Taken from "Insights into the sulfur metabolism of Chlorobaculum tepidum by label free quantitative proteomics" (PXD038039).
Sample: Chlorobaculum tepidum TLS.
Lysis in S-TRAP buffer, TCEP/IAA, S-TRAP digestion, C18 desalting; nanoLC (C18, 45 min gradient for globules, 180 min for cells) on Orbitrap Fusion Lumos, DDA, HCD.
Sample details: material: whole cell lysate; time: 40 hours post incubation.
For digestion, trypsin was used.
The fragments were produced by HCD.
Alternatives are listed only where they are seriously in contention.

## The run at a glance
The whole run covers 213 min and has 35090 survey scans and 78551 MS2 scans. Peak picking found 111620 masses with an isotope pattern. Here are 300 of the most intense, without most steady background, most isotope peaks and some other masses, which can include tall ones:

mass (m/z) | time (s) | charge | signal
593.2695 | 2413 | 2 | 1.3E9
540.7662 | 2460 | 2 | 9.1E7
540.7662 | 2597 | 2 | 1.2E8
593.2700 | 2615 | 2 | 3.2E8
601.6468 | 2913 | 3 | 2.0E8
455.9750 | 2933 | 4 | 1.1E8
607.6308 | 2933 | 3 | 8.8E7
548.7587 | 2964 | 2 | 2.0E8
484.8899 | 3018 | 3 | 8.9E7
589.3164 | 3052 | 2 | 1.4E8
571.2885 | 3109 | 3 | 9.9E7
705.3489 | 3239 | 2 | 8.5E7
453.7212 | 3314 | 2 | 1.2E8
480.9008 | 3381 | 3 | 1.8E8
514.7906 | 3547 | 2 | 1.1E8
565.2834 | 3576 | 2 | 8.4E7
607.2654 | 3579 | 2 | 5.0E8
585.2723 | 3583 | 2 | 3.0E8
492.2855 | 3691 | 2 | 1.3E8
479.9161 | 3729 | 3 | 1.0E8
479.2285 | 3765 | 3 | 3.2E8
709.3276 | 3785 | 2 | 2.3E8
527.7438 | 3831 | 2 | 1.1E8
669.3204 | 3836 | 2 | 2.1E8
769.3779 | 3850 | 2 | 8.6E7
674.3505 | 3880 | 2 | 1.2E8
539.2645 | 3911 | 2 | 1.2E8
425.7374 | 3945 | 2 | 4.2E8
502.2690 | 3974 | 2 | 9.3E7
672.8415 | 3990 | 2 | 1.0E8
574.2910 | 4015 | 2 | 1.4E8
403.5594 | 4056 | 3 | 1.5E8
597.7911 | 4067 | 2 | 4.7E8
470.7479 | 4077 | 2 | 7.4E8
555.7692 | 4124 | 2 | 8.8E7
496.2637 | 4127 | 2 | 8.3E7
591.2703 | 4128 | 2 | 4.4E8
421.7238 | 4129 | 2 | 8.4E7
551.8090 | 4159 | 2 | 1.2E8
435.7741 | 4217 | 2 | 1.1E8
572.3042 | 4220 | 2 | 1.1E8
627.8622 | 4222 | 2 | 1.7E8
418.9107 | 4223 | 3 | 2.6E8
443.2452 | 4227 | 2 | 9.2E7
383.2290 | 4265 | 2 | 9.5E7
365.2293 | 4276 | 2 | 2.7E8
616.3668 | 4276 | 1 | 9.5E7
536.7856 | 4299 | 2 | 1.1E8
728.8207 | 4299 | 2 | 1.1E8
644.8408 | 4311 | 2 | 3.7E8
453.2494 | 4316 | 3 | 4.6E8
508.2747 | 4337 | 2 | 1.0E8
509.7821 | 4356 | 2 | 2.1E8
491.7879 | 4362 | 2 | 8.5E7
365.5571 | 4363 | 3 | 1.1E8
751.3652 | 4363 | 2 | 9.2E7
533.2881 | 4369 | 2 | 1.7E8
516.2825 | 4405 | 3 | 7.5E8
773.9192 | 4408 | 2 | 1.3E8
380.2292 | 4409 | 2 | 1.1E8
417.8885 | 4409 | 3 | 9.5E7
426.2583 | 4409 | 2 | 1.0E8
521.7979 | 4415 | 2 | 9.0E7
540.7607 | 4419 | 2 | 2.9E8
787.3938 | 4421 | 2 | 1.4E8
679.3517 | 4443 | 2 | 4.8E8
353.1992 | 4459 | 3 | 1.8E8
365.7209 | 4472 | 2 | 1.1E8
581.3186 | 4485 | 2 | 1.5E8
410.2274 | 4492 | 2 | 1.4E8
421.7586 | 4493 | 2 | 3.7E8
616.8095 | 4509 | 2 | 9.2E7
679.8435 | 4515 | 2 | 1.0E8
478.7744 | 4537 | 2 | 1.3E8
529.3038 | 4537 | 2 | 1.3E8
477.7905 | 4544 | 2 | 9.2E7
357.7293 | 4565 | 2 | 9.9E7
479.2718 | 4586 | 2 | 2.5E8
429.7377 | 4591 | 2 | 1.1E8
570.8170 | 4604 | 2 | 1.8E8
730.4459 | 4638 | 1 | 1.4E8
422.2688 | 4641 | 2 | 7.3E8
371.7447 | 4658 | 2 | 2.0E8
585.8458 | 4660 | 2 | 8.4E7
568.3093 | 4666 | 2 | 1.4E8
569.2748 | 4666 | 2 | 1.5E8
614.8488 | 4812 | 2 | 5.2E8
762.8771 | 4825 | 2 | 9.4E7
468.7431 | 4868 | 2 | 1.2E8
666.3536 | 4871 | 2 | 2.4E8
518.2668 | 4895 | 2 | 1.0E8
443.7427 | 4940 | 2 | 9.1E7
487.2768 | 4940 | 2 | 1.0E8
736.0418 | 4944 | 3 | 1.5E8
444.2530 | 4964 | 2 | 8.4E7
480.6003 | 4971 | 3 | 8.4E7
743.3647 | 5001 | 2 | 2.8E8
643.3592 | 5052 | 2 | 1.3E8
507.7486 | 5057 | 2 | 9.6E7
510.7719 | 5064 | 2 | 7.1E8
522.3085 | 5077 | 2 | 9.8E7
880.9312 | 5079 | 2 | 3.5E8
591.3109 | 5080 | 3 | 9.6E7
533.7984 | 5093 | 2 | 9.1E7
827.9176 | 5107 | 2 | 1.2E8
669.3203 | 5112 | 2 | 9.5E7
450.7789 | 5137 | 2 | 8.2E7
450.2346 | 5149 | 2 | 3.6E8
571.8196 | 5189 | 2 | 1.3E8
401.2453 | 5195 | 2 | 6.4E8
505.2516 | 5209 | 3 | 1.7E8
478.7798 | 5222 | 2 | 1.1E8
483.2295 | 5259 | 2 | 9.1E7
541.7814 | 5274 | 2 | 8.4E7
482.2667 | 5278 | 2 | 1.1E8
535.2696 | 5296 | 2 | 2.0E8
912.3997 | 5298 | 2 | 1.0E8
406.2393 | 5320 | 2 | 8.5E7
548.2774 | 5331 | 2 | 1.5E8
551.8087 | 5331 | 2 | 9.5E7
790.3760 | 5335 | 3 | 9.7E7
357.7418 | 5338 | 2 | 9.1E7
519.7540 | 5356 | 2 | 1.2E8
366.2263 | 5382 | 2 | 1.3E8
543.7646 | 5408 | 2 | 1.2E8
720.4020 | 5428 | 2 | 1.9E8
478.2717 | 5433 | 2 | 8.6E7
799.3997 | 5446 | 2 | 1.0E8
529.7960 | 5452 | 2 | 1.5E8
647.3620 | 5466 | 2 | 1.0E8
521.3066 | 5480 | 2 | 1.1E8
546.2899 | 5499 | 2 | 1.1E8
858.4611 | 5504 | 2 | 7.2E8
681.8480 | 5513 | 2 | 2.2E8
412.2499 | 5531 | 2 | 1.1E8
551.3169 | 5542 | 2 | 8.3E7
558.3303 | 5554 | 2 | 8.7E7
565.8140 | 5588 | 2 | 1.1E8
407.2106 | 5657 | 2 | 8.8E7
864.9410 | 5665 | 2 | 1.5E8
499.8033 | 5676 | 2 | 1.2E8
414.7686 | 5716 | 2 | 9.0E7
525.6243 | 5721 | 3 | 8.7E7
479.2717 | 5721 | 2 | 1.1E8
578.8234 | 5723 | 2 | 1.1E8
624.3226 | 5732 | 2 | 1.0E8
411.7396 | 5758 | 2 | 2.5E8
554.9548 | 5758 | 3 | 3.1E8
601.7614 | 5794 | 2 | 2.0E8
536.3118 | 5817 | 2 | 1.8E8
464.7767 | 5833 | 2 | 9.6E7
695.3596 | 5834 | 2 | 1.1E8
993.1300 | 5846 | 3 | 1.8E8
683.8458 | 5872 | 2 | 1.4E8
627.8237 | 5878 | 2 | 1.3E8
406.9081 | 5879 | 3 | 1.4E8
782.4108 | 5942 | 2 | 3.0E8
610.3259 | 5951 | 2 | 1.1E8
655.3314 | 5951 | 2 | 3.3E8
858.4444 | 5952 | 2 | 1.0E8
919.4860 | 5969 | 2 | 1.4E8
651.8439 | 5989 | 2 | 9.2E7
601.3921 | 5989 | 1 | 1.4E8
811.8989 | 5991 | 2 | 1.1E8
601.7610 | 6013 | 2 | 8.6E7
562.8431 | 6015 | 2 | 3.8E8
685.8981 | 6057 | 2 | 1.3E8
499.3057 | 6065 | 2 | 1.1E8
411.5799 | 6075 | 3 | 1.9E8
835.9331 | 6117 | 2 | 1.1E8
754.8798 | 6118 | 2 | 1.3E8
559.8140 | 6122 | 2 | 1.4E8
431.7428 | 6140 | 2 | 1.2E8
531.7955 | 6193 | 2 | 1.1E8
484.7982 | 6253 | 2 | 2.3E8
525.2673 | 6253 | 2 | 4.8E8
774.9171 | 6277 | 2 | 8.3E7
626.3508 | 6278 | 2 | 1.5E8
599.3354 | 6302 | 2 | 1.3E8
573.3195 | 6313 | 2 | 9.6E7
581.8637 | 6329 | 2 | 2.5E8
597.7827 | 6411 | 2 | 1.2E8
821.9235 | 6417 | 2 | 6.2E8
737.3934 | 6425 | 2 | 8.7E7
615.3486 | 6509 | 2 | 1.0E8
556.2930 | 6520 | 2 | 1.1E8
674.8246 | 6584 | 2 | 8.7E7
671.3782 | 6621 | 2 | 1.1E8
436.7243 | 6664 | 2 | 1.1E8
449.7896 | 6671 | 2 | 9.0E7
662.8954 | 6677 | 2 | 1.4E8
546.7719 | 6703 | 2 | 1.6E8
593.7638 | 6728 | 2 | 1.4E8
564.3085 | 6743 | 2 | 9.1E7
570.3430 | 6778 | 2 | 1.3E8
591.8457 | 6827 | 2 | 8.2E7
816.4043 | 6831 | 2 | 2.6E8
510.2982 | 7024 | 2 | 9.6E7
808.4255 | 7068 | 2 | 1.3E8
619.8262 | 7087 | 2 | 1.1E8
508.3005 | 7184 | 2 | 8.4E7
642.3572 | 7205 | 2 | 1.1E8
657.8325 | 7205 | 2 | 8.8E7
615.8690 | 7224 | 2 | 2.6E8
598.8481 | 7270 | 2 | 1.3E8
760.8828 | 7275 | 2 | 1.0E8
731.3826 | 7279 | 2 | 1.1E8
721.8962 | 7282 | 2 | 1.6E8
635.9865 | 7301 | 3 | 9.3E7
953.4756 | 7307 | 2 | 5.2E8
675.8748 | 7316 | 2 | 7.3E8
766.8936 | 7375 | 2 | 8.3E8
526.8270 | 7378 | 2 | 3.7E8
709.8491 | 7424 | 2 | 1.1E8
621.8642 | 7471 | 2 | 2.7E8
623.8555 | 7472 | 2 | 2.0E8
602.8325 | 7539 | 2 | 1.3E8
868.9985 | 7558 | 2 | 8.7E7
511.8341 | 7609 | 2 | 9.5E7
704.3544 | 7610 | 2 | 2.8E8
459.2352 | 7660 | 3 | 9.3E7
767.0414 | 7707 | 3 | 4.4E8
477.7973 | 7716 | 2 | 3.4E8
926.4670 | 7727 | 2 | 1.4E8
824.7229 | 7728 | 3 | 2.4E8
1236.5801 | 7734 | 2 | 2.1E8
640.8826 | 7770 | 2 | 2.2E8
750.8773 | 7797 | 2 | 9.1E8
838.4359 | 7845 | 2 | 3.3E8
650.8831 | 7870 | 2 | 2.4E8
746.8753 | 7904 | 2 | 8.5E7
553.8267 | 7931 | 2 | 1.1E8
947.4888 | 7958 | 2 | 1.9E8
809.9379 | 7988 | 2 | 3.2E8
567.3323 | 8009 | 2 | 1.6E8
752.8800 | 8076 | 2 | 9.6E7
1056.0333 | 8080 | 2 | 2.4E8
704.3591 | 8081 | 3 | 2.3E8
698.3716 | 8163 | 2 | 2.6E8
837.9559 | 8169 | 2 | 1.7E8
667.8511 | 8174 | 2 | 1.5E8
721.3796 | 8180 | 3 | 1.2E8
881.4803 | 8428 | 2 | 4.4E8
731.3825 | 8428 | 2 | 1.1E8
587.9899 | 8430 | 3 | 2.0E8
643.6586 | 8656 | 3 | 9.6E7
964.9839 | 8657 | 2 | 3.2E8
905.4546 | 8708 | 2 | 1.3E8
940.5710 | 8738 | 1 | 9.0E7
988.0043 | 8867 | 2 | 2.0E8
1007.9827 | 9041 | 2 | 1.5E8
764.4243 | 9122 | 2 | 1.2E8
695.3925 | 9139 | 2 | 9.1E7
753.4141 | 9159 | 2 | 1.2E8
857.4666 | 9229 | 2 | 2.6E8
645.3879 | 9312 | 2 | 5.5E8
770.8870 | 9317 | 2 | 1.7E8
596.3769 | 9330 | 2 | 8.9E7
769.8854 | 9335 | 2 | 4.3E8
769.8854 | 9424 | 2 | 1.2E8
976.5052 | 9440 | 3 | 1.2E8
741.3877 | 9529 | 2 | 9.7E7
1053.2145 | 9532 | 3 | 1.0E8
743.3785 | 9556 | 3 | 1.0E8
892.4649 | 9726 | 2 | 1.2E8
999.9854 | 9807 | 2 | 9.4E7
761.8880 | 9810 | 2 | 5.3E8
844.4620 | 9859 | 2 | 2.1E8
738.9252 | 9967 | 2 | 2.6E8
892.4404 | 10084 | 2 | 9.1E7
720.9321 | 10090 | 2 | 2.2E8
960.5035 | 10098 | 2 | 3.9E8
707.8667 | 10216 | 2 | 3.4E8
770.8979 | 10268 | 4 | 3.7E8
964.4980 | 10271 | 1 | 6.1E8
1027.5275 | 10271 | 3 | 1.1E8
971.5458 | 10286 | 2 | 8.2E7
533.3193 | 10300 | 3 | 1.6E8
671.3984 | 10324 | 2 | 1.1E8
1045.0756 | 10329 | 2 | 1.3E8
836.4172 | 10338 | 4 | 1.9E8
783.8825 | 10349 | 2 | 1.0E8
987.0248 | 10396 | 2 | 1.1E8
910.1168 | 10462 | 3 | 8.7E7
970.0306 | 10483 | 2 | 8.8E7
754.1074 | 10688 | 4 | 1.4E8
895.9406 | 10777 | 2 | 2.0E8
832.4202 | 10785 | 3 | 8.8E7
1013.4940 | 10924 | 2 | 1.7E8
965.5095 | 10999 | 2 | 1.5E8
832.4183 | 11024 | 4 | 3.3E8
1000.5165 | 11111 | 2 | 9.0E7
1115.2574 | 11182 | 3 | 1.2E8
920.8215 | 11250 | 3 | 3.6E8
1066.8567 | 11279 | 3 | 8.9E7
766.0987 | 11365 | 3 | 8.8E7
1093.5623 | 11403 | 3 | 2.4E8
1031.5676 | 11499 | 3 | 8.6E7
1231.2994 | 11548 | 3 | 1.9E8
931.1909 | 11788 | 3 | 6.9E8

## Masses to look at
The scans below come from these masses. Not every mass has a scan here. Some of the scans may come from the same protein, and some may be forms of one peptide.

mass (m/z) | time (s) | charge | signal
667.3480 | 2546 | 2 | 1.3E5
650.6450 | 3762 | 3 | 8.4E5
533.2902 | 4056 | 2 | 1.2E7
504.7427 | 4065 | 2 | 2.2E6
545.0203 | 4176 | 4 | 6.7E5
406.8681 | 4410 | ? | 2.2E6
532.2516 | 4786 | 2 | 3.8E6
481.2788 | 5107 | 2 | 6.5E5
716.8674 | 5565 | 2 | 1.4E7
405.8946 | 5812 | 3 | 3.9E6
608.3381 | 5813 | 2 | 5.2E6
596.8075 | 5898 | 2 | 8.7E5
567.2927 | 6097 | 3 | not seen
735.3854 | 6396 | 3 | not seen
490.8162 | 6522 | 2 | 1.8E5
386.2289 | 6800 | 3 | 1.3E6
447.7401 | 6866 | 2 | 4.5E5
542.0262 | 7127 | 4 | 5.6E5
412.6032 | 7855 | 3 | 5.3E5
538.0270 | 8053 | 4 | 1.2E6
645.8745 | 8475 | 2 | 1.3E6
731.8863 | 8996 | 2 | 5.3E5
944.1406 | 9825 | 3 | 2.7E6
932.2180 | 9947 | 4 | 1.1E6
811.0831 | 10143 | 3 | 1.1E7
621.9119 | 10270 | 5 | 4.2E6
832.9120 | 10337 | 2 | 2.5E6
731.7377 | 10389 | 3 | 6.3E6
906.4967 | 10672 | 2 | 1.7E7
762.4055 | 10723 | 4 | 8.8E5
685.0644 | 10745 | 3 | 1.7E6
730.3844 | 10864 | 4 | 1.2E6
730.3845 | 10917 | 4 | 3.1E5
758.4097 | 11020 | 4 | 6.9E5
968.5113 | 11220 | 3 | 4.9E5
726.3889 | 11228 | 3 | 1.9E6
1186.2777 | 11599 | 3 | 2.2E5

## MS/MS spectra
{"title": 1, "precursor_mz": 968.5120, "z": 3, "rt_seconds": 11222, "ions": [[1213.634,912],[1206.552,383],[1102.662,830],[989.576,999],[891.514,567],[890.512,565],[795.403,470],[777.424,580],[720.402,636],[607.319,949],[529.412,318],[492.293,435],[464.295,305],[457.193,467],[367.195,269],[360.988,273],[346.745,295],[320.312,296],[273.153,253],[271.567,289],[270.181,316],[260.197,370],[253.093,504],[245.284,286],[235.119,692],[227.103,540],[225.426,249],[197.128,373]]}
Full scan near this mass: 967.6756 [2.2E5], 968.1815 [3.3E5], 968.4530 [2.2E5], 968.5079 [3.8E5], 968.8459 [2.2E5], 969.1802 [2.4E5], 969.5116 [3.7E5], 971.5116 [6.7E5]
Ion assignments: [(227.103, "int. PE"), (235.119, "int. PH"), (253.093, "int. HD"), (260.197, "y2"), (270.181, "int. GLV"), (457.193, "int. PETE"), (464.295, "a5"), (492.293, "b5"), (607.319, "b6"), (720.402, "b7"), (777.424, "b8"), (795.403, "y7"), (890.512, "b9"), (891.514, "b9 isotope"), (989.576, "b10"), (1102.662, "b11"), (1213.634, "y11")]
Best hit: AGLLHDIGLVLPETEMPHALAGMEFLK picked at isotope +1 (very likely, 90%)

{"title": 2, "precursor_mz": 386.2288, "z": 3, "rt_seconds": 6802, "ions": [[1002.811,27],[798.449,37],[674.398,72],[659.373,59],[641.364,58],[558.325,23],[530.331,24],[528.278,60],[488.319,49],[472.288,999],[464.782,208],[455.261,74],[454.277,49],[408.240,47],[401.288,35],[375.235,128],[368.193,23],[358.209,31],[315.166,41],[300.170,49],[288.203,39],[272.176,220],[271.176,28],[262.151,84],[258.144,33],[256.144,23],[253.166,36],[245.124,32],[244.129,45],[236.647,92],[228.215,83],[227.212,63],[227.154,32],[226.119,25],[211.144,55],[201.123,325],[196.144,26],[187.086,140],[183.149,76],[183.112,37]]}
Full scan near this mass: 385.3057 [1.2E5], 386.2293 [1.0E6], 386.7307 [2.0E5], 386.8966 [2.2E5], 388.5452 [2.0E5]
Ion assignments: [(201.123, "a2"), (271.176, "y2-NH3"), (288.203, "y2"), (401.288, "y3"), (408.240, "y6^2+"), (464.782, "y7^2+"), (528.278, "int. IREE"), (530.331, "y4"), (641.364, "y5-H2O"), (659.373, "y5"), (798.449, "y6-NH3")]
Best hit: DLIREELLR (near certain, 99%)

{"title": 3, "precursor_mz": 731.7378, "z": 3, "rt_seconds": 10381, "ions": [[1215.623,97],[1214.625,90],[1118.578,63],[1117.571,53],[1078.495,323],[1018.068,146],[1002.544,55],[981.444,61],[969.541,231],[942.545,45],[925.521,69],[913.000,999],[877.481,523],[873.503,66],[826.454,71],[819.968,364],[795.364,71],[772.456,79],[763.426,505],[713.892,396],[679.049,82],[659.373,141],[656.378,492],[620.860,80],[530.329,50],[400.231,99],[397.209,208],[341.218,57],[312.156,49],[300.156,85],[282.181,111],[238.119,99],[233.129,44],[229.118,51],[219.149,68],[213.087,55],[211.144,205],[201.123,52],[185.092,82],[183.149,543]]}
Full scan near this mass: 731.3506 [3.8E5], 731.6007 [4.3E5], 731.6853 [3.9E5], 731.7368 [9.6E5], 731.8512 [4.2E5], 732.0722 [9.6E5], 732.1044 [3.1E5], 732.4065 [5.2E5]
Ion assignments: [(183.149, "int. PI-CO"), (185.092, "int. SP"), (201.123, "int. SL"), (211.144, "int. PI"), (229.118, "int. DL"), (238.119, "b3-H2O"), (282.181, "int. PIA"), (300.156, "int. IAD"), (397.209, "int. PIAD"), (400.231, "y4"), (620.860, "y12^2+"), (656.378, "y13^2+"), (679.049, "y20^3+"), (713.892, "y14^2+"), (763.426, "y15^2+"), (819.968, "y16^2+"), (826.454, "y8-NH3"), (877.481, "y17^2+"), (913.000, "y18^2+"), (925.521, "y9-NH3"), (942.545, "y9"), (969.541, "y19^2+"), (1018.068, "y20^2+")]
Best hit: ASPIADLVDAANIVSLSRPGAR (near certain, 99%)

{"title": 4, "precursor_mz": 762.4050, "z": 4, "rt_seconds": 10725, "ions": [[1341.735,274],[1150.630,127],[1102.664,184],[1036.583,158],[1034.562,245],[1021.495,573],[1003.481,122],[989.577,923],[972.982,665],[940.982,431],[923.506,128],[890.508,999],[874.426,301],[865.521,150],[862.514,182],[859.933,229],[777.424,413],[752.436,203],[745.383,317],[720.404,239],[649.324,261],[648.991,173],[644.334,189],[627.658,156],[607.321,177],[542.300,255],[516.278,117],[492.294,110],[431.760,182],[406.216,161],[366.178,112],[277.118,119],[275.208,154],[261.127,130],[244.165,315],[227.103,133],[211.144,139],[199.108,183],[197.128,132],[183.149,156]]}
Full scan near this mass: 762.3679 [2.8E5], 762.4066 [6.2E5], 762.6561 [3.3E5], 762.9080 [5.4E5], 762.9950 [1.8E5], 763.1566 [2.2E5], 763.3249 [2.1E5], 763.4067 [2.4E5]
Ion assignments: [(183.149, "int. LP-CO"), (199.108, "int. PE-CO"), (211.144, "int. LP"), (227.103, "int. PE"), (275.208, "y2"), (277.118, "int. EF"), (366.178, "int. LHD"), (492.294, "b5"), (607.321, "b6"), (648.991, "y17^3+"), (649.324, "y17^3+ isotope"), (720.404, "b7"), (777.424, "b8"), (859.933, "y15^2+"), (862.514, "a9"), (890.508, "b9"), (923.506, "y8"), (940.982, "y17-CH4SO^2+"), (972.982, "y17^2+"), (989.577, "b10"), (1036.583, "y9"), (1102.664, "b11"), (1341.735, "y12")]
Best hit: AGLLHDIGLVLPETEM(ox)PHALAGMEFLKK (very likely, 90%)

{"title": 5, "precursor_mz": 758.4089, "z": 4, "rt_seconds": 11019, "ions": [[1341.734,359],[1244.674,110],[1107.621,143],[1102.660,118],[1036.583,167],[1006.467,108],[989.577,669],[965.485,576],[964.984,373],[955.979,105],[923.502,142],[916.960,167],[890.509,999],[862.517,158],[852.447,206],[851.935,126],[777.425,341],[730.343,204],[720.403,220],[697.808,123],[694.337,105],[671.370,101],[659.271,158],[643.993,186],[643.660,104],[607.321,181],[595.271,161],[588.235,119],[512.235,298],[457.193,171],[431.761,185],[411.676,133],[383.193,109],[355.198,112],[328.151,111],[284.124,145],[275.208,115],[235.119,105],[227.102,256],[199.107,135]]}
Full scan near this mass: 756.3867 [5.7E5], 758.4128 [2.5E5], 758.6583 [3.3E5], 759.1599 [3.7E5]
Compared with scan 4, the neutral mass is about 15.98 Da lighter. The peaks in common include scan 4's b8, b9, b10, b11, y2, y8, y9 and y12. Shifted by that mass, divided by the ion's charge: scan 4's y15^2+ to 851.935, y17^2+ to 964.984, y17^3+ to 643.660.
Ion assignments: [(199.107, "int. PE-CO"), (227.102, "int. PE"), (235.119, "int. PH"), (275.208, "y2"), (328.151, "int. PET"), (457.193, "int. PETE"), (588.235, "int. PETEM"), (607.321, "b6"), (643.660, "y17^3+"), (643.993, "y17^3+ isotope"), (671.370, "y12^2+"), (720.403, "b7"), (777.425, "b8"), (851.935, "y15^2+"), (862.517, "a9"), (890.509, "b9"), (923.502, "y8"), (955.979, "y17-H2O^2+"), (964.984, "y17^2+"), (965.485, "y17^2+ isotope"), (989.577, "b10"), (1036.583, "y9"), (1102.660, "b11"), (1107.621, "y10"), (1244.674, "y11"), (1341.734, "y12")]
Best hit: AGLLHDIGLVLPETEMPHALAGMEFLKK (very likely, 90%)

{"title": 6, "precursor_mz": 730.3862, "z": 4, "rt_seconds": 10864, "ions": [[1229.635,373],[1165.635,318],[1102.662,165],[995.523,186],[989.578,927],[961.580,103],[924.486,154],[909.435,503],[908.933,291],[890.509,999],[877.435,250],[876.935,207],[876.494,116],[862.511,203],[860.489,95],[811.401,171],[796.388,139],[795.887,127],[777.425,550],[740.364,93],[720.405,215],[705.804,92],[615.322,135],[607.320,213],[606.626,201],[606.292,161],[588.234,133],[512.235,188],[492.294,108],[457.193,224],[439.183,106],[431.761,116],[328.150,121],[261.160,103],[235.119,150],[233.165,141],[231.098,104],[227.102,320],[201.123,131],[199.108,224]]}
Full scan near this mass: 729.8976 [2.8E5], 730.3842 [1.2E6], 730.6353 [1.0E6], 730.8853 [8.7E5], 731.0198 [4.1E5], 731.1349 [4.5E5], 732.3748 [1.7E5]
Compared with scan 4, the neutral mass is about 128.08 Da lighter. The peaks in common include that scan's b5, b6, b7, b8, b9, b10 and b11. Shifted by that mass, divided by the ion's charge: that scan's y15^2+ to 795.887 (y14^2+ here), y17^2+ to 908.933 (y16^2+ here), y17^3+ to 606.292 (y16^3+ here).
Ion assignments: [(199.108, "int. PE-CO"), (227.102, "int. PE"), (231.098, "int. ET"), (233.165, "int. FL-CO"), (235.119, "int. PH"), (261.160, "int. FL"), (328.150, "int. PET"), (457.193, "int. PETE"), (492.294, "b5"), (588.234, "int. PETEM"), (606.292, "y16^3+"), (606.626, "y16^3+ isotope"), (607.320, "b6"), (615.322, "y11^2+"), (720.405, "b7"), (740.364, "y6"), (777.425, "b8"), (795.887, "y14^2+"), (796.388, "y14^2+ isotope"), (811.401, "y7"), (860.489, "y8-CH4SO"), (862.511, "a9"), (876.935, "y16-CH4SO^2+"), (877.435, "y16-CH4SO^2+ isotope"), (890.509, "b9"), (908.933, "y16^2+"), (909.435, "y16^2+ isotope"), (924.486, "y8"), (961.580, "a10"), (989.578, "b10"), (995.523, "y9"), (1102.662, "b11"), (1165.635, "y11-CH4SO"), (1229.635, "y11")]
Best hit: AGLLHDIGLVLPETEMPHALAGM(ox)EFLK (near certain, 99%)

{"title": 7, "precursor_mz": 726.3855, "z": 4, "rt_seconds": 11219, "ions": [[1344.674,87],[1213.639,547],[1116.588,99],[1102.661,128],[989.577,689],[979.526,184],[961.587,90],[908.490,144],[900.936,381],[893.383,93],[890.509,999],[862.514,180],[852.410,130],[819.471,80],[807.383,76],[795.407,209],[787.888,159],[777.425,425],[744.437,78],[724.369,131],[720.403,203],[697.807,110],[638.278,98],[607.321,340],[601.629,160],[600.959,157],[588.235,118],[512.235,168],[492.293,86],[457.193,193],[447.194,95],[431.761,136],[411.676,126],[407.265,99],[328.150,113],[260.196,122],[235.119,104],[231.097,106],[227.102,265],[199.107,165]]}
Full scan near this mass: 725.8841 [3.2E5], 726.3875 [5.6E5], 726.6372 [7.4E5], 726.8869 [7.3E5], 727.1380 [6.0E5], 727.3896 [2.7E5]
Compared with scan 6, this peptide measures about 16.00 Da lighter. The peaks in common include scan 6's b5, b6, b7, b8, b9, b10 and b11. Moved by the same mass: that scan's y6 to 724.369, y7 to 795.407, y8 to 908.490, y9 to 979.526, y11 to 1213.639.
Ion assignments: [(199.107, "int. PE-CO"), (227.102, "int. PE"), (231.097, "int. ET"), (235.119, "int. PH"), (260.196, "y2"), (328.150, "int. PET"), (407.265, "y3"), (457.193, "int. PETE"), (492.293, "b5"), (588.235, "int. PETEM"), (600.959, "y16^3+"), (607.321, "b6"), (720.403, "b7"), (724.369, "y6"), (777.425, "b8"), (787.888, "y14^2+"), (795.407, "y7"), (852.410, "y15^2+"), (862.514, "a9"), (890.509, "b9"), (900.936, "y16^2+"), (908.490, "y8"), (961.587, "a10"), (979.526, "y9"), (989.577, "b10"), (1102.661, "b11"), (1116.588, "y10"), (1213.639, "y11"), (1344.674, "y12")]
Best hit: AGLLHDIGLVLPETEMPHALAGMEFLK (near certain, 99%)

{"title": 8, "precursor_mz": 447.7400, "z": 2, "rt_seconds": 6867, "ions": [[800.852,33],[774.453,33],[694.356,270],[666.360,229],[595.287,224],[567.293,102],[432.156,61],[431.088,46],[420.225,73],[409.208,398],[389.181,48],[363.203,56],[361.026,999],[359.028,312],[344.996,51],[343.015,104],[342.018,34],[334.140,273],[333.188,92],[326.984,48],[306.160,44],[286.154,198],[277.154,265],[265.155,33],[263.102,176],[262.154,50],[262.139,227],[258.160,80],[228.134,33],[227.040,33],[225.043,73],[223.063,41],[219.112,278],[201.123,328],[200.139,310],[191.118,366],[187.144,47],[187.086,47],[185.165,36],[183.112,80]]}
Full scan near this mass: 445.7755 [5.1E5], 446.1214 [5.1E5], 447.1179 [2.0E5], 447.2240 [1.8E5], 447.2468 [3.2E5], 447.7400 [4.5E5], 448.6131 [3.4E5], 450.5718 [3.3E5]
Ion assignments: [(183.112, "b2-H2O"), (201.123, "b2"), (262.139, "y2"), (409.208, "y3"), (595.287, "y4"), (694.356, "y5")]
Best hit: SIVWFDK (near certain, 98%)

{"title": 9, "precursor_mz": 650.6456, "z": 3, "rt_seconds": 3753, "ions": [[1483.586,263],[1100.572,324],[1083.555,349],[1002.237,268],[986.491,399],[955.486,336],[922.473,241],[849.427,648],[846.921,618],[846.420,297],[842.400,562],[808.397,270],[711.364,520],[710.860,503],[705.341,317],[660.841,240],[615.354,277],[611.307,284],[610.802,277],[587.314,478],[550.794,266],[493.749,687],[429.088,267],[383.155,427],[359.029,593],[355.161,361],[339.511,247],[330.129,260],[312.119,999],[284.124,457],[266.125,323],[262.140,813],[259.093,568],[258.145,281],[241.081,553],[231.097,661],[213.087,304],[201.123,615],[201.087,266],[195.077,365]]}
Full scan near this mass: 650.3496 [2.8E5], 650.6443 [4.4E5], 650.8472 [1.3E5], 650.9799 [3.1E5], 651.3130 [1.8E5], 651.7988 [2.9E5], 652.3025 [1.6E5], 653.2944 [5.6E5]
Ion assignments: [(231.097, "a2"), (241.081, "b2-H2O"), (258.145, "y2-NH3"), (259.093, "b2"), (312.119, "b3-H2O"), (330.129, "b3"), (383.155, "b4-H2O"), (610.802, "y10^2+"), (611.307, "y10^2+ isotope"), (705.341, "y6"), (710.860, "y12^2+"), (711.364, "y12^2+ isotope"), (842.400, "y7"), (846.420, "y15^2+"), (955.486, "y8")]
Best hit: EEAAETVHQIHEEATQK (near certain, 99%)

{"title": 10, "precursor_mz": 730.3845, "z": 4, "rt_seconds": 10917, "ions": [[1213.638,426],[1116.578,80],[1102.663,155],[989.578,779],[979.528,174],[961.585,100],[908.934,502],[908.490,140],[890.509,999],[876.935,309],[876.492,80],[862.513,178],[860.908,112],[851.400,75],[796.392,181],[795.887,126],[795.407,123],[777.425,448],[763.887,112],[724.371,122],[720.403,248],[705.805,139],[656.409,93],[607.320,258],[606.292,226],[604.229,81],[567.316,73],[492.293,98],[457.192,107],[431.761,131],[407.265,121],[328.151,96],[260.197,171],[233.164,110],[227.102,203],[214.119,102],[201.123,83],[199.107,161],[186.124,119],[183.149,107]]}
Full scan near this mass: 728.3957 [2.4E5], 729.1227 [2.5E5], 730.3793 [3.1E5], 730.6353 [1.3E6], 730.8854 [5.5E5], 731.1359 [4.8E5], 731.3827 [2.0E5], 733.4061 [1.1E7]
Same precursor as scan 6. A modification may sit on another residue here, which would move the fragments between the two sites. The peaks in common include scan 6's b7, b8, b9, b10, b11, y14^2+, y16^2+ and y16^3+.
Ion assignments: [(199.107, "int. PE-CO"), (227.102, "int. PE"), (260.197, "y2"), (328.151, "int. PET"), (407.265, "y3"), (457.192, "int. PETE"), (492.293, "b5"), (604.229, "int. PETEM(ox)"), (606.292, "y16^3+"), (607.320, "b6"), (720.403, "b7"), (724.371, "y6"), (763.887, "y14-CH4SO^2+"), (777.425, "b8"), (795.407, "y7"), (795.887, "y14^2+"), (796.392, "y14^2+ isotope"), (851.400, "y15-H2O^2+"), (862.513, "a9"), (876.935, "y16-CH4SO^2+"), (890.509, "b9"), (908.490, "y8"), (908.934, "y16^2+"), (961.585, "a10"), (979.528, "y9"), (989.578, "b10"), (1102.663, "b11"), (1116.578, "y10"), (1213.638, "y11")]
Best hit: AGLLHDIGLVLPETEM(ox)PHALAGMEFLK (near certain, 99%)

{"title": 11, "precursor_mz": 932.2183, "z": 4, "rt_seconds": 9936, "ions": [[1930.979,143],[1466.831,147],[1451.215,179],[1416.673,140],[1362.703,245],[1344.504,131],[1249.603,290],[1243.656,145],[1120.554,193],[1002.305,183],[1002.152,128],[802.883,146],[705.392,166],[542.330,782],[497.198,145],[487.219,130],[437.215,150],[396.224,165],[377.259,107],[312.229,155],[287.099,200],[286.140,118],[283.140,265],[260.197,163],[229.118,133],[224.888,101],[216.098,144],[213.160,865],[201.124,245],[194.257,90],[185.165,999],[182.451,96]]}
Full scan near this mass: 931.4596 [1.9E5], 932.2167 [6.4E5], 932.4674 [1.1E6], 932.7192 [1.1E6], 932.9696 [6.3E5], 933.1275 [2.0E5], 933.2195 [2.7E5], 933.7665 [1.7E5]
Ion assignments: [(185.165, "a2"), (201.124, "int. VE-CO"), (213.160, "b2"), (216.098, "int. SQ"), (229.118, "int. VE"), (260.197, "y2"), (283.140, "int. PGQ"), (286.140, "int. VEG"), (287.099, "int. GDN"), (312.229, "b3"), (396.224, "int. PGQI"), (437.215, "int. LAHD"), (542.330, "y5"), (705.392, "y6"), (1120.554, "y10"), (1249.603, "y11")]
Best hit: VIVEGDNVSDSQADVLAHDIASKIESEAQYPGQIK (toss-up, 60%); or none of these (toss-up, 40%)

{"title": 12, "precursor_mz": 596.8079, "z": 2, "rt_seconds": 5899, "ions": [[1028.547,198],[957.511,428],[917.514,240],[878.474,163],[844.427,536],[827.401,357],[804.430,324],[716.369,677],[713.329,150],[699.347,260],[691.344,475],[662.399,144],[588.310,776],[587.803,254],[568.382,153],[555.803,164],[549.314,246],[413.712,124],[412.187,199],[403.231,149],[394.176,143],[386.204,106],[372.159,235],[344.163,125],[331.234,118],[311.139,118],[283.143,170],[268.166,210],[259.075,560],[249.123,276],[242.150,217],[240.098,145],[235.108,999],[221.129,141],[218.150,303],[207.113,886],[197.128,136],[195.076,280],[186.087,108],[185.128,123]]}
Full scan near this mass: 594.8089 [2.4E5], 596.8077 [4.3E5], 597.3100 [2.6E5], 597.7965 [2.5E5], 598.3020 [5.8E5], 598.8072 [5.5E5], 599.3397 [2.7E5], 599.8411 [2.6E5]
Ion assignments: [(218.150, "y2"), (259.075, "b2-NH3"), (331.234, "y3"), (372.159, "b3-NH3"), (587.803, "precursor-H2O^2+"), (691.344, "y6"), (713.329, "b6-H2O"), (804.430, "y7"), (917.514, "y8")]
Best hit: QM(ox)LIDNMIAK (near certain, 99%)

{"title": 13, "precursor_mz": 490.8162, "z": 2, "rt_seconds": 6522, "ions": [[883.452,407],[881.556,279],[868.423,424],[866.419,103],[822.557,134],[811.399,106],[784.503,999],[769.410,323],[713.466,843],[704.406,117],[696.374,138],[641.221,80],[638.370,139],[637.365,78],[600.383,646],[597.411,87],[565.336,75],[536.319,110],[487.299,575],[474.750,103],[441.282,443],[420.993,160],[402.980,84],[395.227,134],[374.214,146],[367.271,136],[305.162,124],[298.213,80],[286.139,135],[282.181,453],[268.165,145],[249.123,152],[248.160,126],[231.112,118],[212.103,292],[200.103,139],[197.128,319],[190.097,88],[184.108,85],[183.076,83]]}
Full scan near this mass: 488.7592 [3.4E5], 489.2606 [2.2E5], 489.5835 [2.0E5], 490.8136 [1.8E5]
Ion assignments: [(197.128, "b2"), (200.103, "int. QA"), (268.165, "b3"), (282.181, "int. PAL"), (298.213, "int. ALI"), (374.214, "y3"), (441.282, "y8^2+"), (487.299, "y4"), (600.383, "y5"), (713.466, "y6"), (784.503, "y7"), (881.556, "y8")]
Best hit: VPALILQAR (near certain, 99%)
Probably mixed in: IGDMGLFTK [z=2] - y2 248.160, b3 286.139, y3 395.227, y5 565.336, y6 696.374, y7 811.399, y8 868.423

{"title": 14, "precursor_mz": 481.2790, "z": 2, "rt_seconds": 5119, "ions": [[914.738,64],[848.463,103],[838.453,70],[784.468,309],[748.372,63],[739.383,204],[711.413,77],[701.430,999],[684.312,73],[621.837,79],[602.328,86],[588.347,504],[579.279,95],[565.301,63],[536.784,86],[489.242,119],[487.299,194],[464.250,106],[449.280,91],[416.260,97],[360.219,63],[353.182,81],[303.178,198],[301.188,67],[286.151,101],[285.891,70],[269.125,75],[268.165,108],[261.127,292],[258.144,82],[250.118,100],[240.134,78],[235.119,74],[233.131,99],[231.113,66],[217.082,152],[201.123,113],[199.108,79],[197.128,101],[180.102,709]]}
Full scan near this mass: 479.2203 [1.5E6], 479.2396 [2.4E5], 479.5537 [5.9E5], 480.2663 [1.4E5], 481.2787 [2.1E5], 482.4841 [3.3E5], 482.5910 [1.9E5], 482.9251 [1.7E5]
Ion assignments: [(197.128, "b2-CH4SO"), (233.131, "a2"), (261.127, "b2"), (286.151, "y2-NH3"), (303.178, "y2"), (416.260, "y3"), (449.280, "precursor-CH4SO^2+"), (487.299, "y4"), (588.347, "y5"), (701.430, "y6"), (784.468, "y7-CH4SO"), (848.463, "y7")]
Best hit: IM(ox)LTAIQR (near certain, 99%)

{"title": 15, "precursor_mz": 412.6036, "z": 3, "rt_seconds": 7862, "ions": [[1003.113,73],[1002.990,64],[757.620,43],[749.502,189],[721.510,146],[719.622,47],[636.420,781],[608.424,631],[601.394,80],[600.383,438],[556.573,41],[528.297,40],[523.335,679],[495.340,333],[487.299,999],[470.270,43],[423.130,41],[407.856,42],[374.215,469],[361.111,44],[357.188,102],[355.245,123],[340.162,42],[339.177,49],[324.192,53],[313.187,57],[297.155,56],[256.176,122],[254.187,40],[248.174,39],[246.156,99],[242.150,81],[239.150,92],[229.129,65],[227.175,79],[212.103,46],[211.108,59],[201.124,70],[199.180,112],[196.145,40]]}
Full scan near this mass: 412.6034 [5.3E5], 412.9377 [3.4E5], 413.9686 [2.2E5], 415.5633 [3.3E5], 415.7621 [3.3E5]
Compared with scan 13, this peptide measures about 255.17 Da heavier. Recurring here: that scan's y3, y4 and y5. Shifted by that mass: that scan's b3 to 523.335 (b5 here).
Ion assignments: [(199.180, "int. LI-CO"), (227.175, "int. LI"), (229.129, "y2-NH3"), (239.150, "b2-NH3"), (242.150, "int. LQ"), (246.156, "y2"), (256.176, "b2"), (313.187, "int. LQA"), (355.245, "b3"), (357.188, "y3-NH3"), (374.215, "y3"), (470.270, "y4-NH3"), (487.299, "y4"), (495.340, "a5"), (523.335, "b5"), (600.383, "y5"), (608.424, "a6"), (636.420, "b6"), (721.510, "a7"), (749.502, "b7")]
Best hit: VRVPALILQAR (near certain, 99%)

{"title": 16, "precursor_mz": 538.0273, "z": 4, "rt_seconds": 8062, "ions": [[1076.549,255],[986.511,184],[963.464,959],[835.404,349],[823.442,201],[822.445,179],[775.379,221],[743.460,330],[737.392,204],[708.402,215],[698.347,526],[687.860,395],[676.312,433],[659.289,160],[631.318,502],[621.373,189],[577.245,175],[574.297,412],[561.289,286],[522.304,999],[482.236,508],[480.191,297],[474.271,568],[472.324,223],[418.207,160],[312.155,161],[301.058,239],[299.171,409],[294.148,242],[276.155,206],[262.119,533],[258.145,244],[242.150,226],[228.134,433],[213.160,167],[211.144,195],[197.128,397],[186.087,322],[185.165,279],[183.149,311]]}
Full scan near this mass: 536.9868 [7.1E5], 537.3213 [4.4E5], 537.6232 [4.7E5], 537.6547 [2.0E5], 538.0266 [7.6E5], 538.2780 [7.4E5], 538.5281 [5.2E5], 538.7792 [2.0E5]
Ion assignments: [(185.165, "int. VL-CO"), (186.087, "int. NA"), (197.128, "int. PV"), (213.160, "int. VL"), (228.134, "int. LN"), (242.150, "int. AIG"), (258.145, "y2-H2O"), (262.119, "b2"), (276.155, "y2"), (299.171, "int. LNA"), (418.207, "y7^2+"), (480.191, "b4"), (482.236, "y9^2+"), (561.289, "y5"), (574.297, "y11^2+"), (577.245, "b5"), (631.318, "y12^2+"), (659.289, "b6-NH3"), (676.312, "b6"), (687.860, "y13^2+"), (698.347, "y6"), (737.392, "y14^2+"), (775.379, "b7"), (835.404, "y7"), (963.464, "y9"), (1076.549, "y10")]
Best hit: FNMSPVVLNAIGAHHGEVEK (near certain, 99%)

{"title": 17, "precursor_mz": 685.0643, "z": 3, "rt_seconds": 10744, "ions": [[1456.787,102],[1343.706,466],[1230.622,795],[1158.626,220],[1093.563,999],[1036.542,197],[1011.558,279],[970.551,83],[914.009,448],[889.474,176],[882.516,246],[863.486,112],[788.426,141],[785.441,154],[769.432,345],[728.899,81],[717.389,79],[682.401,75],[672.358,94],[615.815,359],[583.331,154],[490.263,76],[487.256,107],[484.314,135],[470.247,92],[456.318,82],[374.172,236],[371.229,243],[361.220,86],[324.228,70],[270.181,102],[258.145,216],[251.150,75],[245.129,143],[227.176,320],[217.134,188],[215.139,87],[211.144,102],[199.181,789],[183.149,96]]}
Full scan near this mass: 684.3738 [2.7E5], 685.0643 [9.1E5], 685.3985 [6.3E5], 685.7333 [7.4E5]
Ion assignments: [(199.181, "a2"), (215.139, "int. LT"), (227.176, "b2"), (251.150, "int. LH"), (258.145, "int. TGV"), (270.181, "int. GVL"), (361.220, "y3"), (371.229, "int. LTGV"), (456.318, "a5"), (484.314, "b5"), (490.263, "y4"), (615.815, "y11^2+"), (672.358, "y12^2+"), (717.389, "y6"), (728.899, "y13^2+"), (785.441, "y14^2+"), (788.426, "y7"), (863.486, "y16^2+"), (889.474, "y8"), (914.009, "y17^2+"), (970.551, "y18^2+"), (1036.542, "y9"), (1093.563, "y10"), (1230.622, "y11"), (1343.706, "y12"), (1456.787, "y13")]
Best hit: LLTGVLILHGFTANLESVR (near certain, 99%)

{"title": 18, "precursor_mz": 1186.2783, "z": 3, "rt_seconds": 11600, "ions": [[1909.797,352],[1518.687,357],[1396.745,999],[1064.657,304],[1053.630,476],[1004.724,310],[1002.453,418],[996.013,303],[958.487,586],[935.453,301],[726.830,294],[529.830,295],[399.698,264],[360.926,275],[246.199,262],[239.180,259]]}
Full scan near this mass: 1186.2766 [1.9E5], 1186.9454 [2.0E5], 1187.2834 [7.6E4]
Ion assignments: [(958.487, "b8"), (1053.630, "y10"), (1396.745, "y13"), (1518.687, "b14")]
Best hit: KEIEDVIMSSGEEAISSLQIPDMPAEIVNLIGK picked at isotope +1 (toss-up, 60%); or none of these (toss-up, 40%)

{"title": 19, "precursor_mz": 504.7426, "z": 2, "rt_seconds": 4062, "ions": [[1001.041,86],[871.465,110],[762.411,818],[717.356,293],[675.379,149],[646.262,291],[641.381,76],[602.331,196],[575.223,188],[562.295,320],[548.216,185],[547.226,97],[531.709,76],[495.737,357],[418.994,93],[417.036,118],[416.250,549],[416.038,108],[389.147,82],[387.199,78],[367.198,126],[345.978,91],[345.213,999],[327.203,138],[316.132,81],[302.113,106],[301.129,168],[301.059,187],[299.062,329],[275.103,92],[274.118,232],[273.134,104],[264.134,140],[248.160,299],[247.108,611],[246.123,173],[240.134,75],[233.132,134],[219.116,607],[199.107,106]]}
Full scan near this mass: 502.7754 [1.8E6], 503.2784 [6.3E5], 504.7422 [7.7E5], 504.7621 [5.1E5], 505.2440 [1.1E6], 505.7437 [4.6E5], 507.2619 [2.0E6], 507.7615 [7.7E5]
Ion assignments: [(199.107, "int. PT"), (248.160, "y2"), (264.134, "a2"), (274.118, "b2-H2O"), (275.103, "b2-NH3"), (302.113, "int. DW"), (327.203, "y3-H2O"), (345.213, "y3"), (389.147, "b3-H2O"), (416.250, "y4"), (495.737, "precursor-H2O^2+"), (575.223, "b4-H2O"), (602.331, "y5"), (646.262, "b5-H2O"), (717.356, "y6")]
Best hit: QYDWAPTK (near certain, 99%)

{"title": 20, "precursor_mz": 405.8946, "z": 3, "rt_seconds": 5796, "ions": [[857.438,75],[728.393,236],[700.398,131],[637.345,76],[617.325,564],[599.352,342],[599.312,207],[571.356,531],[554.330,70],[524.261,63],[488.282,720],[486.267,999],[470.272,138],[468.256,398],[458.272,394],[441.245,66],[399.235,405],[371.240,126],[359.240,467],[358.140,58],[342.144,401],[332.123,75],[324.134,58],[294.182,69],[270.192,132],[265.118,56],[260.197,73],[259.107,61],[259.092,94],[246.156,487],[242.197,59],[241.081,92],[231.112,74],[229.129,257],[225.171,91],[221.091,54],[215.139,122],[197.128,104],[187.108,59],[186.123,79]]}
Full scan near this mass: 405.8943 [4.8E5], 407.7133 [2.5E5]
Ion assignments: [(229.129, "y2-NH3"), (241.081, "int. EE-H2O"), (242.197, "a2"), (246.156, "y2"), (259.092, "int. EE"), (270.192, "b2"), (359.240, "y3"), (371.240, "a3"), (399.235, "b3"), (458.272, "a4"), (468.256, "b4-H2O"), (470.272, "y4-H2O"), (486.267, "b4"), (488.282, "y4"), (571.356, "a5"), (599.312, "y5-H2O"), (599.352, "b5"), (617.325, "y5"), (700.398, "a6"), (728.393, "b6"), (857.438, "b7")]
Best hit: RLESLEEIAR (near certain, 99%)

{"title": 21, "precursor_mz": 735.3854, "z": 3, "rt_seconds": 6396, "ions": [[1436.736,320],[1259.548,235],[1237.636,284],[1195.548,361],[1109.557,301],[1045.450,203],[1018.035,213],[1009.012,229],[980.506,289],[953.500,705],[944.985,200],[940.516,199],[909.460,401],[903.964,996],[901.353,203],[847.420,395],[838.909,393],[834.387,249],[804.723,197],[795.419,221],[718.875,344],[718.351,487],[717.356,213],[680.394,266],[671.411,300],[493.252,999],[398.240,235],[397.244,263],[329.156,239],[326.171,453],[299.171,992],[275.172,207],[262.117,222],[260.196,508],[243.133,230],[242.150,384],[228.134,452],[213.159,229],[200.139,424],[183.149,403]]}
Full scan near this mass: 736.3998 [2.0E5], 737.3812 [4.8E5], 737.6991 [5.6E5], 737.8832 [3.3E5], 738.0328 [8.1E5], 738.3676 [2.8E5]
Ion assignments: [(200.139, "int. VQ-CO"), (213.159, "int. VI"), (228.134, "int. VQ"), (242.150, "int. IQ"), (243.133, "int. EL"), (260.196, "y2"), (299.171, "b3"), (398.240, "b4"), (680.394, "y5"), (718.875, "y12^2+"), (795.419, "y6"), (838.909, "y14-NH3^2+"), (847.420, "y14^2+"), (903.964, "y15^2+"), (909.460, "y7"), (944.985, "y16-NH3^2+"), (953.500, "y16^2+"), (980.506, "y8"), (1009.012, "y17-NH3^2+"), (1109.557, "y9"), (1237.636, "y10"), (1436.736, "y12")]
Best hit: AVQVIQEAQKEANDYKELK (very likely, 90%)

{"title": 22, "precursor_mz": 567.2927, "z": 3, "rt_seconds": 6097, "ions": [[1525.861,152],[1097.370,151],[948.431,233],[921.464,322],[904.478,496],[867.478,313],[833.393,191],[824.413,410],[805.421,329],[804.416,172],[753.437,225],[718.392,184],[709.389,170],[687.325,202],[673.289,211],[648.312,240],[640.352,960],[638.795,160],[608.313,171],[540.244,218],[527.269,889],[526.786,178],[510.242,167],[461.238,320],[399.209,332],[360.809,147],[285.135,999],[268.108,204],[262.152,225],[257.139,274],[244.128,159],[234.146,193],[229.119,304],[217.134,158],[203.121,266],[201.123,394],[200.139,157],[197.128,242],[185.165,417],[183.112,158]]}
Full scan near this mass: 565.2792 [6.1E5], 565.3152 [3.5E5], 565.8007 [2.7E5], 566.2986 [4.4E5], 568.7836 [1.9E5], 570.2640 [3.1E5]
Ion assignments: [(183.112, "int. TV-H2O"), (201.123, "int. TV"), (257.139, "a2"), (262.152, "y2"), (285.135, "b2"), (399.209, "y3"), (510.242, "y4-NH3"), (526.786, "y9^2+"), (527.269, "y4"), (608.313, "y10^2+"), (640.352, "y5"), (648.312, "b5"), (687.325, "b6-H2O"), (753.437, "y6"), (833.393, "b7"), (867.478, "y7")]
Best hit: FHTVYGQNLLQHSR (near certain, 99%)

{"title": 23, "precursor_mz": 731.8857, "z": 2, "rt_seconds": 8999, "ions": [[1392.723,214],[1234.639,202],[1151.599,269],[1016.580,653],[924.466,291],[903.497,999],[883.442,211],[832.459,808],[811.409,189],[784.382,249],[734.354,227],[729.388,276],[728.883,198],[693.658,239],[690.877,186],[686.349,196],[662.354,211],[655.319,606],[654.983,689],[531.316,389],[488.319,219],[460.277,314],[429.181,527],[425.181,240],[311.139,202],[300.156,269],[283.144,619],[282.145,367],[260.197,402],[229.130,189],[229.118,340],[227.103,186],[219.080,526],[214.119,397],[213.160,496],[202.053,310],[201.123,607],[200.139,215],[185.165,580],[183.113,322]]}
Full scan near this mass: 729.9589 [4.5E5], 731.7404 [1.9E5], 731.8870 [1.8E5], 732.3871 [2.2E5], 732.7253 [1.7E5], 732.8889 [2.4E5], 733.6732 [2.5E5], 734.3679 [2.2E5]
Ion assignments: [(201.123, "a2"), (219.080, "int. AM(ox)"), (229.118, "b2"), (260.197, "y2"), (282.145, "b3-H2O"), (300.156, "b3"), (429.181, "b4-H2O"), (460.277, "y4"), (531.316, "y5"), (662.354, "y6"), (832.459, "y8"), (903.497, "y9"), (1016.580, "y10")]
Best hit: EVAM(ox)LAGLMAAELK (near certain, 99%)

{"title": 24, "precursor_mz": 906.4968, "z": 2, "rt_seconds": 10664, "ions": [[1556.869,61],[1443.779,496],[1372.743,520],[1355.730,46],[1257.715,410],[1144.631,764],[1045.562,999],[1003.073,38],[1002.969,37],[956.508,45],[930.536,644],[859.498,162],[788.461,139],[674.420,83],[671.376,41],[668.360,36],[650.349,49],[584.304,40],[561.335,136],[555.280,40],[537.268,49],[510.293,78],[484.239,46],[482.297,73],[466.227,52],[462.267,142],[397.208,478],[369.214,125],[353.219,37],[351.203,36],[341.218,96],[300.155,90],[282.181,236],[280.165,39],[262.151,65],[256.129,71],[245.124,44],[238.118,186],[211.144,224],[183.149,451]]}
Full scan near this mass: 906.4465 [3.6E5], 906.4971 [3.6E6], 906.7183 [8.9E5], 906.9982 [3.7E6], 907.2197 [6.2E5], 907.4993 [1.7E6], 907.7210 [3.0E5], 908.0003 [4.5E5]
Ion assignments: [(183.149, "int. PI-CO"), (211.144, "int. PI"), (238.118, "b3-H2O"), (245.124, "y2-NH3"), (256.129, "b3"), (262.151, "y2"), (282.181, "int. PIA"), (300.155, "int. IAD"), (341.218, "a4"), (351.203, "b4-H2O"), (369.214, "b4"), (397.208, "int. PIAD"), (462.267, "y4"), (510.293, "int. PIADL"), (537.268, "b6-H2O"), (555.280, "b6"), (561.335, "y5"), (650.349, "b7-H2O"), (668.360, "b7"), (674.420, "y6"), (788.461, "y7"), (859.498, "y8"), (930.536, "y9"), (1045.562, "y10"), (1144.631, "y11"), (1257.715, "y12"), (1372.743, "y13"), (1443.779, "y14"), (1556.869, "y15")]
Best hit: ASPIADLVDAANIVSLSR (near certain, 99%)

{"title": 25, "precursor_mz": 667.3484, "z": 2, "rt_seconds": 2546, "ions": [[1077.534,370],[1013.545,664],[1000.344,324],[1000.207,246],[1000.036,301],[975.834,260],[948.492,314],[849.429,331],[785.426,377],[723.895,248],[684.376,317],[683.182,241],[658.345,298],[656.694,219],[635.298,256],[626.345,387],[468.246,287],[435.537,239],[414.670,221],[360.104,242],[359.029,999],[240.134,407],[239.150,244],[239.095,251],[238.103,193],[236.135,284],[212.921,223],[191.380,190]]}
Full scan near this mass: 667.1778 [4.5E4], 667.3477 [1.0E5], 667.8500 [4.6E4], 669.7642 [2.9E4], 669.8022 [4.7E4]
Ion assignments: [(239.150, "b2-H2O"), (240.134, "b2-NH3"), (468.246, "b4-NH3"), (635.298, "y5"), (658.345, "precursor-H2O^2+"), (684.376, "y6-CH4SO"), (785.426, "y7-CH4SO"), (849.429, "y7"), (948.492, "y8"), (1077.534, "y9")]
Best hit: QKEVTLANQM(ox)R (very likely, 90%)

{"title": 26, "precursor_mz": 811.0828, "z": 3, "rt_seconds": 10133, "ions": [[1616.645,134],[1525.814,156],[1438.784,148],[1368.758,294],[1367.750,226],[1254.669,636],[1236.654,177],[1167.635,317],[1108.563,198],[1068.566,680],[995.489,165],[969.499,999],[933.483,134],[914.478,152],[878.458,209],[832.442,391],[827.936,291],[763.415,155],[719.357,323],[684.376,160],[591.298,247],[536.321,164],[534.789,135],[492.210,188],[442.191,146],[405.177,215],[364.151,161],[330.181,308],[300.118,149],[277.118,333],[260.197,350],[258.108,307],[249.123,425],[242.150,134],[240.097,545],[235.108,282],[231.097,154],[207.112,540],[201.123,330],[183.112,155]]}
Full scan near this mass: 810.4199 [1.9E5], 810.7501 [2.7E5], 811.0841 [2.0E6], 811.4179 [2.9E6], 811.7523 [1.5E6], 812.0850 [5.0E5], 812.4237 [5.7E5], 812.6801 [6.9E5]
Ion assignments: [(183.112, "b2-H2O"), (201.123, "b2"), (207.112, "int. SF-CO"), (231.097, "int. TE"), (235.108, "int. SF"), (240.097, "int. EQ-H2O"), (242.150, "int. IQ"), (249.123, "int. FE-CO"), (258.108, "int. EQ"), (260.197, "y2"), (277.118, "int. FE"), (330.181, "b3-H2O"), (364.151, "int. SFE"), (405.177, "int. FEQ"), (492.210, "int. SFEQ"), (534.789, "y9^2+"), (591.298, "y5"), (684.376, "y12^2+"), (719.357, "y6"), (763.415, "y14^2+"), (827.936, "y15^2+"), (832.442, "y7"), (878.458, "y16^2+"), (969.499, "y8"), (1068.566, "y9"), (1167.635, "y10"), (1236.654, "y11-H2O"), (1254.669, "y11"), (1367.750, "y12"), (1368.758, "y12 isotope"), (1438.784, "y13"), (1525.814, "y14")]
Best hit: ISFEQATESALSVVHIQSDELK (near certain, 99%)

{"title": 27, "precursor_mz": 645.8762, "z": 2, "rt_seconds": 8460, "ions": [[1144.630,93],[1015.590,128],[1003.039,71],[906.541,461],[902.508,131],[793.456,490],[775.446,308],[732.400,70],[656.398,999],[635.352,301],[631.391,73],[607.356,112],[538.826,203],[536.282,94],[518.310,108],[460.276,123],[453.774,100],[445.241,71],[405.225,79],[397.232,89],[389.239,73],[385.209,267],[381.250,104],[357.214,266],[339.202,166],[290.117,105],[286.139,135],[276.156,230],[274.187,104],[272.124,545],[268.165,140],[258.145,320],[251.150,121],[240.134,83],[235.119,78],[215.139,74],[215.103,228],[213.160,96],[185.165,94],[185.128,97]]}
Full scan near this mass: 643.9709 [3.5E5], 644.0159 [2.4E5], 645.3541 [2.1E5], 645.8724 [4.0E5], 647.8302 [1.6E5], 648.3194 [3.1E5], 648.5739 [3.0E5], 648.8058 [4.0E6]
Ion assignments: [(185.128, "int. AI"), (215.103, "b2"), (235.119, "int. HP"), (251.150, "int. IH"), (258.145, "y2-H2O"), (268.165, "int. PVA"), (272.124, "b3"), (276.156, "y2"), (286.139, "int. DGI"), (357.214, "a4"), (381.250, "int. PVAI"), (385.209, "b4"), (389.239, "y3"), (397.232, "y7^2+"), (405.225, "int. HPVA"), (453.774, "y8^2+"), (460.276, "y4"), (538.826, "y10^2+"), (607.356, "a6"), (635.352, "b6"), (656.398, "y6"), (732.400, "b7"), (775.446, "y7-H2O"), (793.456, "y7"), (902.508, "b9"), (906.541, "y8"), (1015.590, "b10"), (1144.630, "b11")]
Best hit: VDGIIHPVAIEK (near certain, 99%)

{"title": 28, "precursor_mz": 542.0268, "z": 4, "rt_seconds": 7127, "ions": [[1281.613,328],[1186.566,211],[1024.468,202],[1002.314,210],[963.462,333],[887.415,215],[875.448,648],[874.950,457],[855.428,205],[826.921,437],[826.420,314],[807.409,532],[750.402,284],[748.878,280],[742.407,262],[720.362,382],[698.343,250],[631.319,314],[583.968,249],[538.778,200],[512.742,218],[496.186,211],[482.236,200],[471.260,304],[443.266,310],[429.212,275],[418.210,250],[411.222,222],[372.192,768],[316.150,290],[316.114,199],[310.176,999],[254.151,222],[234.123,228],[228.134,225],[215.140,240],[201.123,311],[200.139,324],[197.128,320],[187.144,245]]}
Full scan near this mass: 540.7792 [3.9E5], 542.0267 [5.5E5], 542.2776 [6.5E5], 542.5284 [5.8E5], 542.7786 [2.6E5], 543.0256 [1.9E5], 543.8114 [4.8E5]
Relative to scan 16, the neutral mass is about 16.00 Da heavier. Recurring here: that scan's y6, y7^2+, y9, y9^2+ and y12^2+. Moved by the same mass: scan 16's b4 to 496.186.
Ion assignments: [(234.123, "a2"), (418.210, "y7^2+"), (482.236, "y9^2+"), (496.186, "b4"), (538.778, "y10^2+"), (631.319, "y12^2+"), (698.343, "y6"), (887.415, "b17-NH3^2+"), (963.462, "y9")]
Best hit: FNM(ox)SPVVLNAIGAHHGEVEK (very likely, 90%)

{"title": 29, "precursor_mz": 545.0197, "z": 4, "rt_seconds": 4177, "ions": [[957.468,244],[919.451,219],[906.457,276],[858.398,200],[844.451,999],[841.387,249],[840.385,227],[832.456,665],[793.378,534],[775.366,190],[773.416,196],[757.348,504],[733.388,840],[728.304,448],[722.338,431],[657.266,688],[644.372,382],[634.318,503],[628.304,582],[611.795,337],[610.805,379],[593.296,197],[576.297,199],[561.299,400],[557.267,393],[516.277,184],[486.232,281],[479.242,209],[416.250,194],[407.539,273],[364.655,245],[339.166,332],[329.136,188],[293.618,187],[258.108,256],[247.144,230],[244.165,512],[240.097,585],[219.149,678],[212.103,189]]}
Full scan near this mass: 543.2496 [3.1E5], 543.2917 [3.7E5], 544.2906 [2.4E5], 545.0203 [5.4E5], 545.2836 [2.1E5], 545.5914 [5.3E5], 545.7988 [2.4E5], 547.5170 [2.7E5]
Against scan 9, the neutral mass is about 227.13 Da heavier. Recurring here: that scan's y10^2+. Shifted by that mass: scan 9's b2 to 486.232 (b4 here), b3 to 557.267 (b5 here).
Ion assignments: [(407.539, "y10^3+"), (479.242, "b9^2+"), (486.232, "b4"), (557.267, "b5"), (576.297, "y5"), (610.805, "y10^2+"), (611.795, "b11^2+"), (628.304, "b6"), (757.348, "b7"), (840.385, "b8-H2O"), (858.398, "b8"), (957.468, "b9")]
Best hit: AREEAAETVHQIHEEATQK (very likely, 90%)
Probably mixed in: THEAM(ox)AALAETM(ox)TPK [z=3] - y2 244.165, y5 593.296, b6 657.266, y6 722.338, b7 728.304, y7 793.378, b8 841.387, y8 906.457

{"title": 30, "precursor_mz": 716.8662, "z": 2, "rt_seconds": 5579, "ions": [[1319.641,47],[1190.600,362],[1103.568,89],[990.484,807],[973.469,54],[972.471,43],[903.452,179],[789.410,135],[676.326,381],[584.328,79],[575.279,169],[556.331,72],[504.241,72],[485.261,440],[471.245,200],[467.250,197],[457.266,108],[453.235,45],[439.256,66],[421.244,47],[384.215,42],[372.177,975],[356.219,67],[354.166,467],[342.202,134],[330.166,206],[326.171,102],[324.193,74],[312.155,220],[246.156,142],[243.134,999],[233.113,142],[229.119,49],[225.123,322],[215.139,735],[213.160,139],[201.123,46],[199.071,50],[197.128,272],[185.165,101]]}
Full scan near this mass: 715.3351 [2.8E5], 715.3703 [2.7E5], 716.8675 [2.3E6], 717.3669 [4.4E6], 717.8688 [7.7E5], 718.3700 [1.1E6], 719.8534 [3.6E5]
Ion assignments: [(201.123, "int. SI"), (215.139, "a2"), (225.123, "b2-H2O"), (243.134, "b2"), (246.156, "y2"), (312.155, "b3-H2O"), (330.166, "b3"), (504.241, "y4"), (575.279, "y5"), (676.326, "y6"), (789.410, "y7"), (903.452, "y8"), (972.471, "y9-H2O"), (990.484, "y9"), (1103.568, "y10"), (1190.600, "y11"), (1319.641, "y12")]
Best hit: LESISNLTAEEAR (near certain, 99%)

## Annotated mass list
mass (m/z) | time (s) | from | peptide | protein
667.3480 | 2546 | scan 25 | QKEVTLANQM(ox)R | rny
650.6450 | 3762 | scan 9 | EEAAETVHQIHEEATQK | rny
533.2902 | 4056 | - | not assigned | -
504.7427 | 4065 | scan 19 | QYDWAPTK | Lysophospholipase L2, putative (Q8KA96)
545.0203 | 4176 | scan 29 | AREEAAETVHQIHEEATQK | rny
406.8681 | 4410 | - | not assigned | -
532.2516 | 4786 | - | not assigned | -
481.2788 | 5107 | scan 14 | IM(ox)LTAIQR | rny
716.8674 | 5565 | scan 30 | LESISNLTAEEAR | rny
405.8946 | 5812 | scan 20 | RLESLEEIAR | rny
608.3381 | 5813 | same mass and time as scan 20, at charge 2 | RLESLEEIAR | rny
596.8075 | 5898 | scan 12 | QM(ox)LIDNMIAK | rny
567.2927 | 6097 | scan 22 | FHTVYGQNLLQHSR | rny
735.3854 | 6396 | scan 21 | AVQVIQEAQKEANDYKELK | rny
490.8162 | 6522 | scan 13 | VPALILQAR | Lysophospholipase L2, putative (Q8KA96)
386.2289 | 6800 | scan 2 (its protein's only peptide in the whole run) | DLIREELLR | CT0472 (rests on one peptide)
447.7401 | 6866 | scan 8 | SIVWFDK | Lysophospholipase L2, putative (Q8KA96)
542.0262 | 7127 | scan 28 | FNM(ox)SPVVLNAIGAHHGEVEK | rny
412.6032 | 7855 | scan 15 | VRVPALILQAR | Lysophospholipase L2, putative (Q8KA96)
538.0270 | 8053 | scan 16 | FNMSPVVLNAIGAHHGEVEK | rny
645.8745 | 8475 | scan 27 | VDGIIHPVAIEK | rny
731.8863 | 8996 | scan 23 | EVAM(ox)LAGLMAAELK | rny
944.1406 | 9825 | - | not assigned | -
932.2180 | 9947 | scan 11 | VIVEGDNVSDSQADVLAHDIASKIESEAQYPGQIK (uncertain) | rny, if the peptide is right
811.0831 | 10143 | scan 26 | ISFEQATESALSVVHIQSDELK | rny
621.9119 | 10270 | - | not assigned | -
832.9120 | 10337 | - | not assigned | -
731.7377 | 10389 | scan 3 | ASPIADLVDAANIVSLSRPGAR | rny
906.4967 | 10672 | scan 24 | ASPIADLVDAANIVSLSR | rny
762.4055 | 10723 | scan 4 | AGLLHDIGLVLPETEM(ox)PHALAGMEFLKK | rny
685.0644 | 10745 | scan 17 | LLTGVLILHGFTANLESVR | Lysophospholipase L2, putative (Q8KA96)
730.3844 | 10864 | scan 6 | AGLLHDIGLVLPETEMPHALAGM(ox)EFLK | rny
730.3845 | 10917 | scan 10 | AGLLHDIGLVLPETEM(ox)PHALAGMEFLK | rny
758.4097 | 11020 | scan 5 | AGLLHDIGLVLPETEMPHALAGMEFLKK | rny
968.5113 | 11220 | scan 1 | AGLLHDIGLVLPETEMPHALAGMEFLK picked at isotope +1 | rny
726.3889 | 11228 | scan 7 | AGLLHDIGLVLPETEMPHALAGMEFLK | rny
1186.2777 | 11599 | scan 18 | KEIEDVIMSSGEEAISSLQIPDMPAEIVNLIGK picked at isotope +1 (uncertain) | rny, if the peptide is right

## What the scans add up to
- Scans 1, 3, 4, 5, 6, 7, 9, 10, 12, 14, 16, 20, 21, 22, 23, 24, 25, 26, 27, 28, 29 and 30: 17 peptides of Ribonuclease Y (rny, Q8KEF5). These scans cover residues 44-62, 97-107, 148-189, 197-226, 279-290, 332-359, 368-437 and 448-457 of its 524 residues. Scans 11 and 18 may belong here too.
- Scans 8, 13, 15, 17 and 19: 5 peptides of Lysophospholipase L2, putative (CT2271, Q8KA96). These scans cover residues 13-31, 162-169, 188-198 and 223-229 of its 265 residues.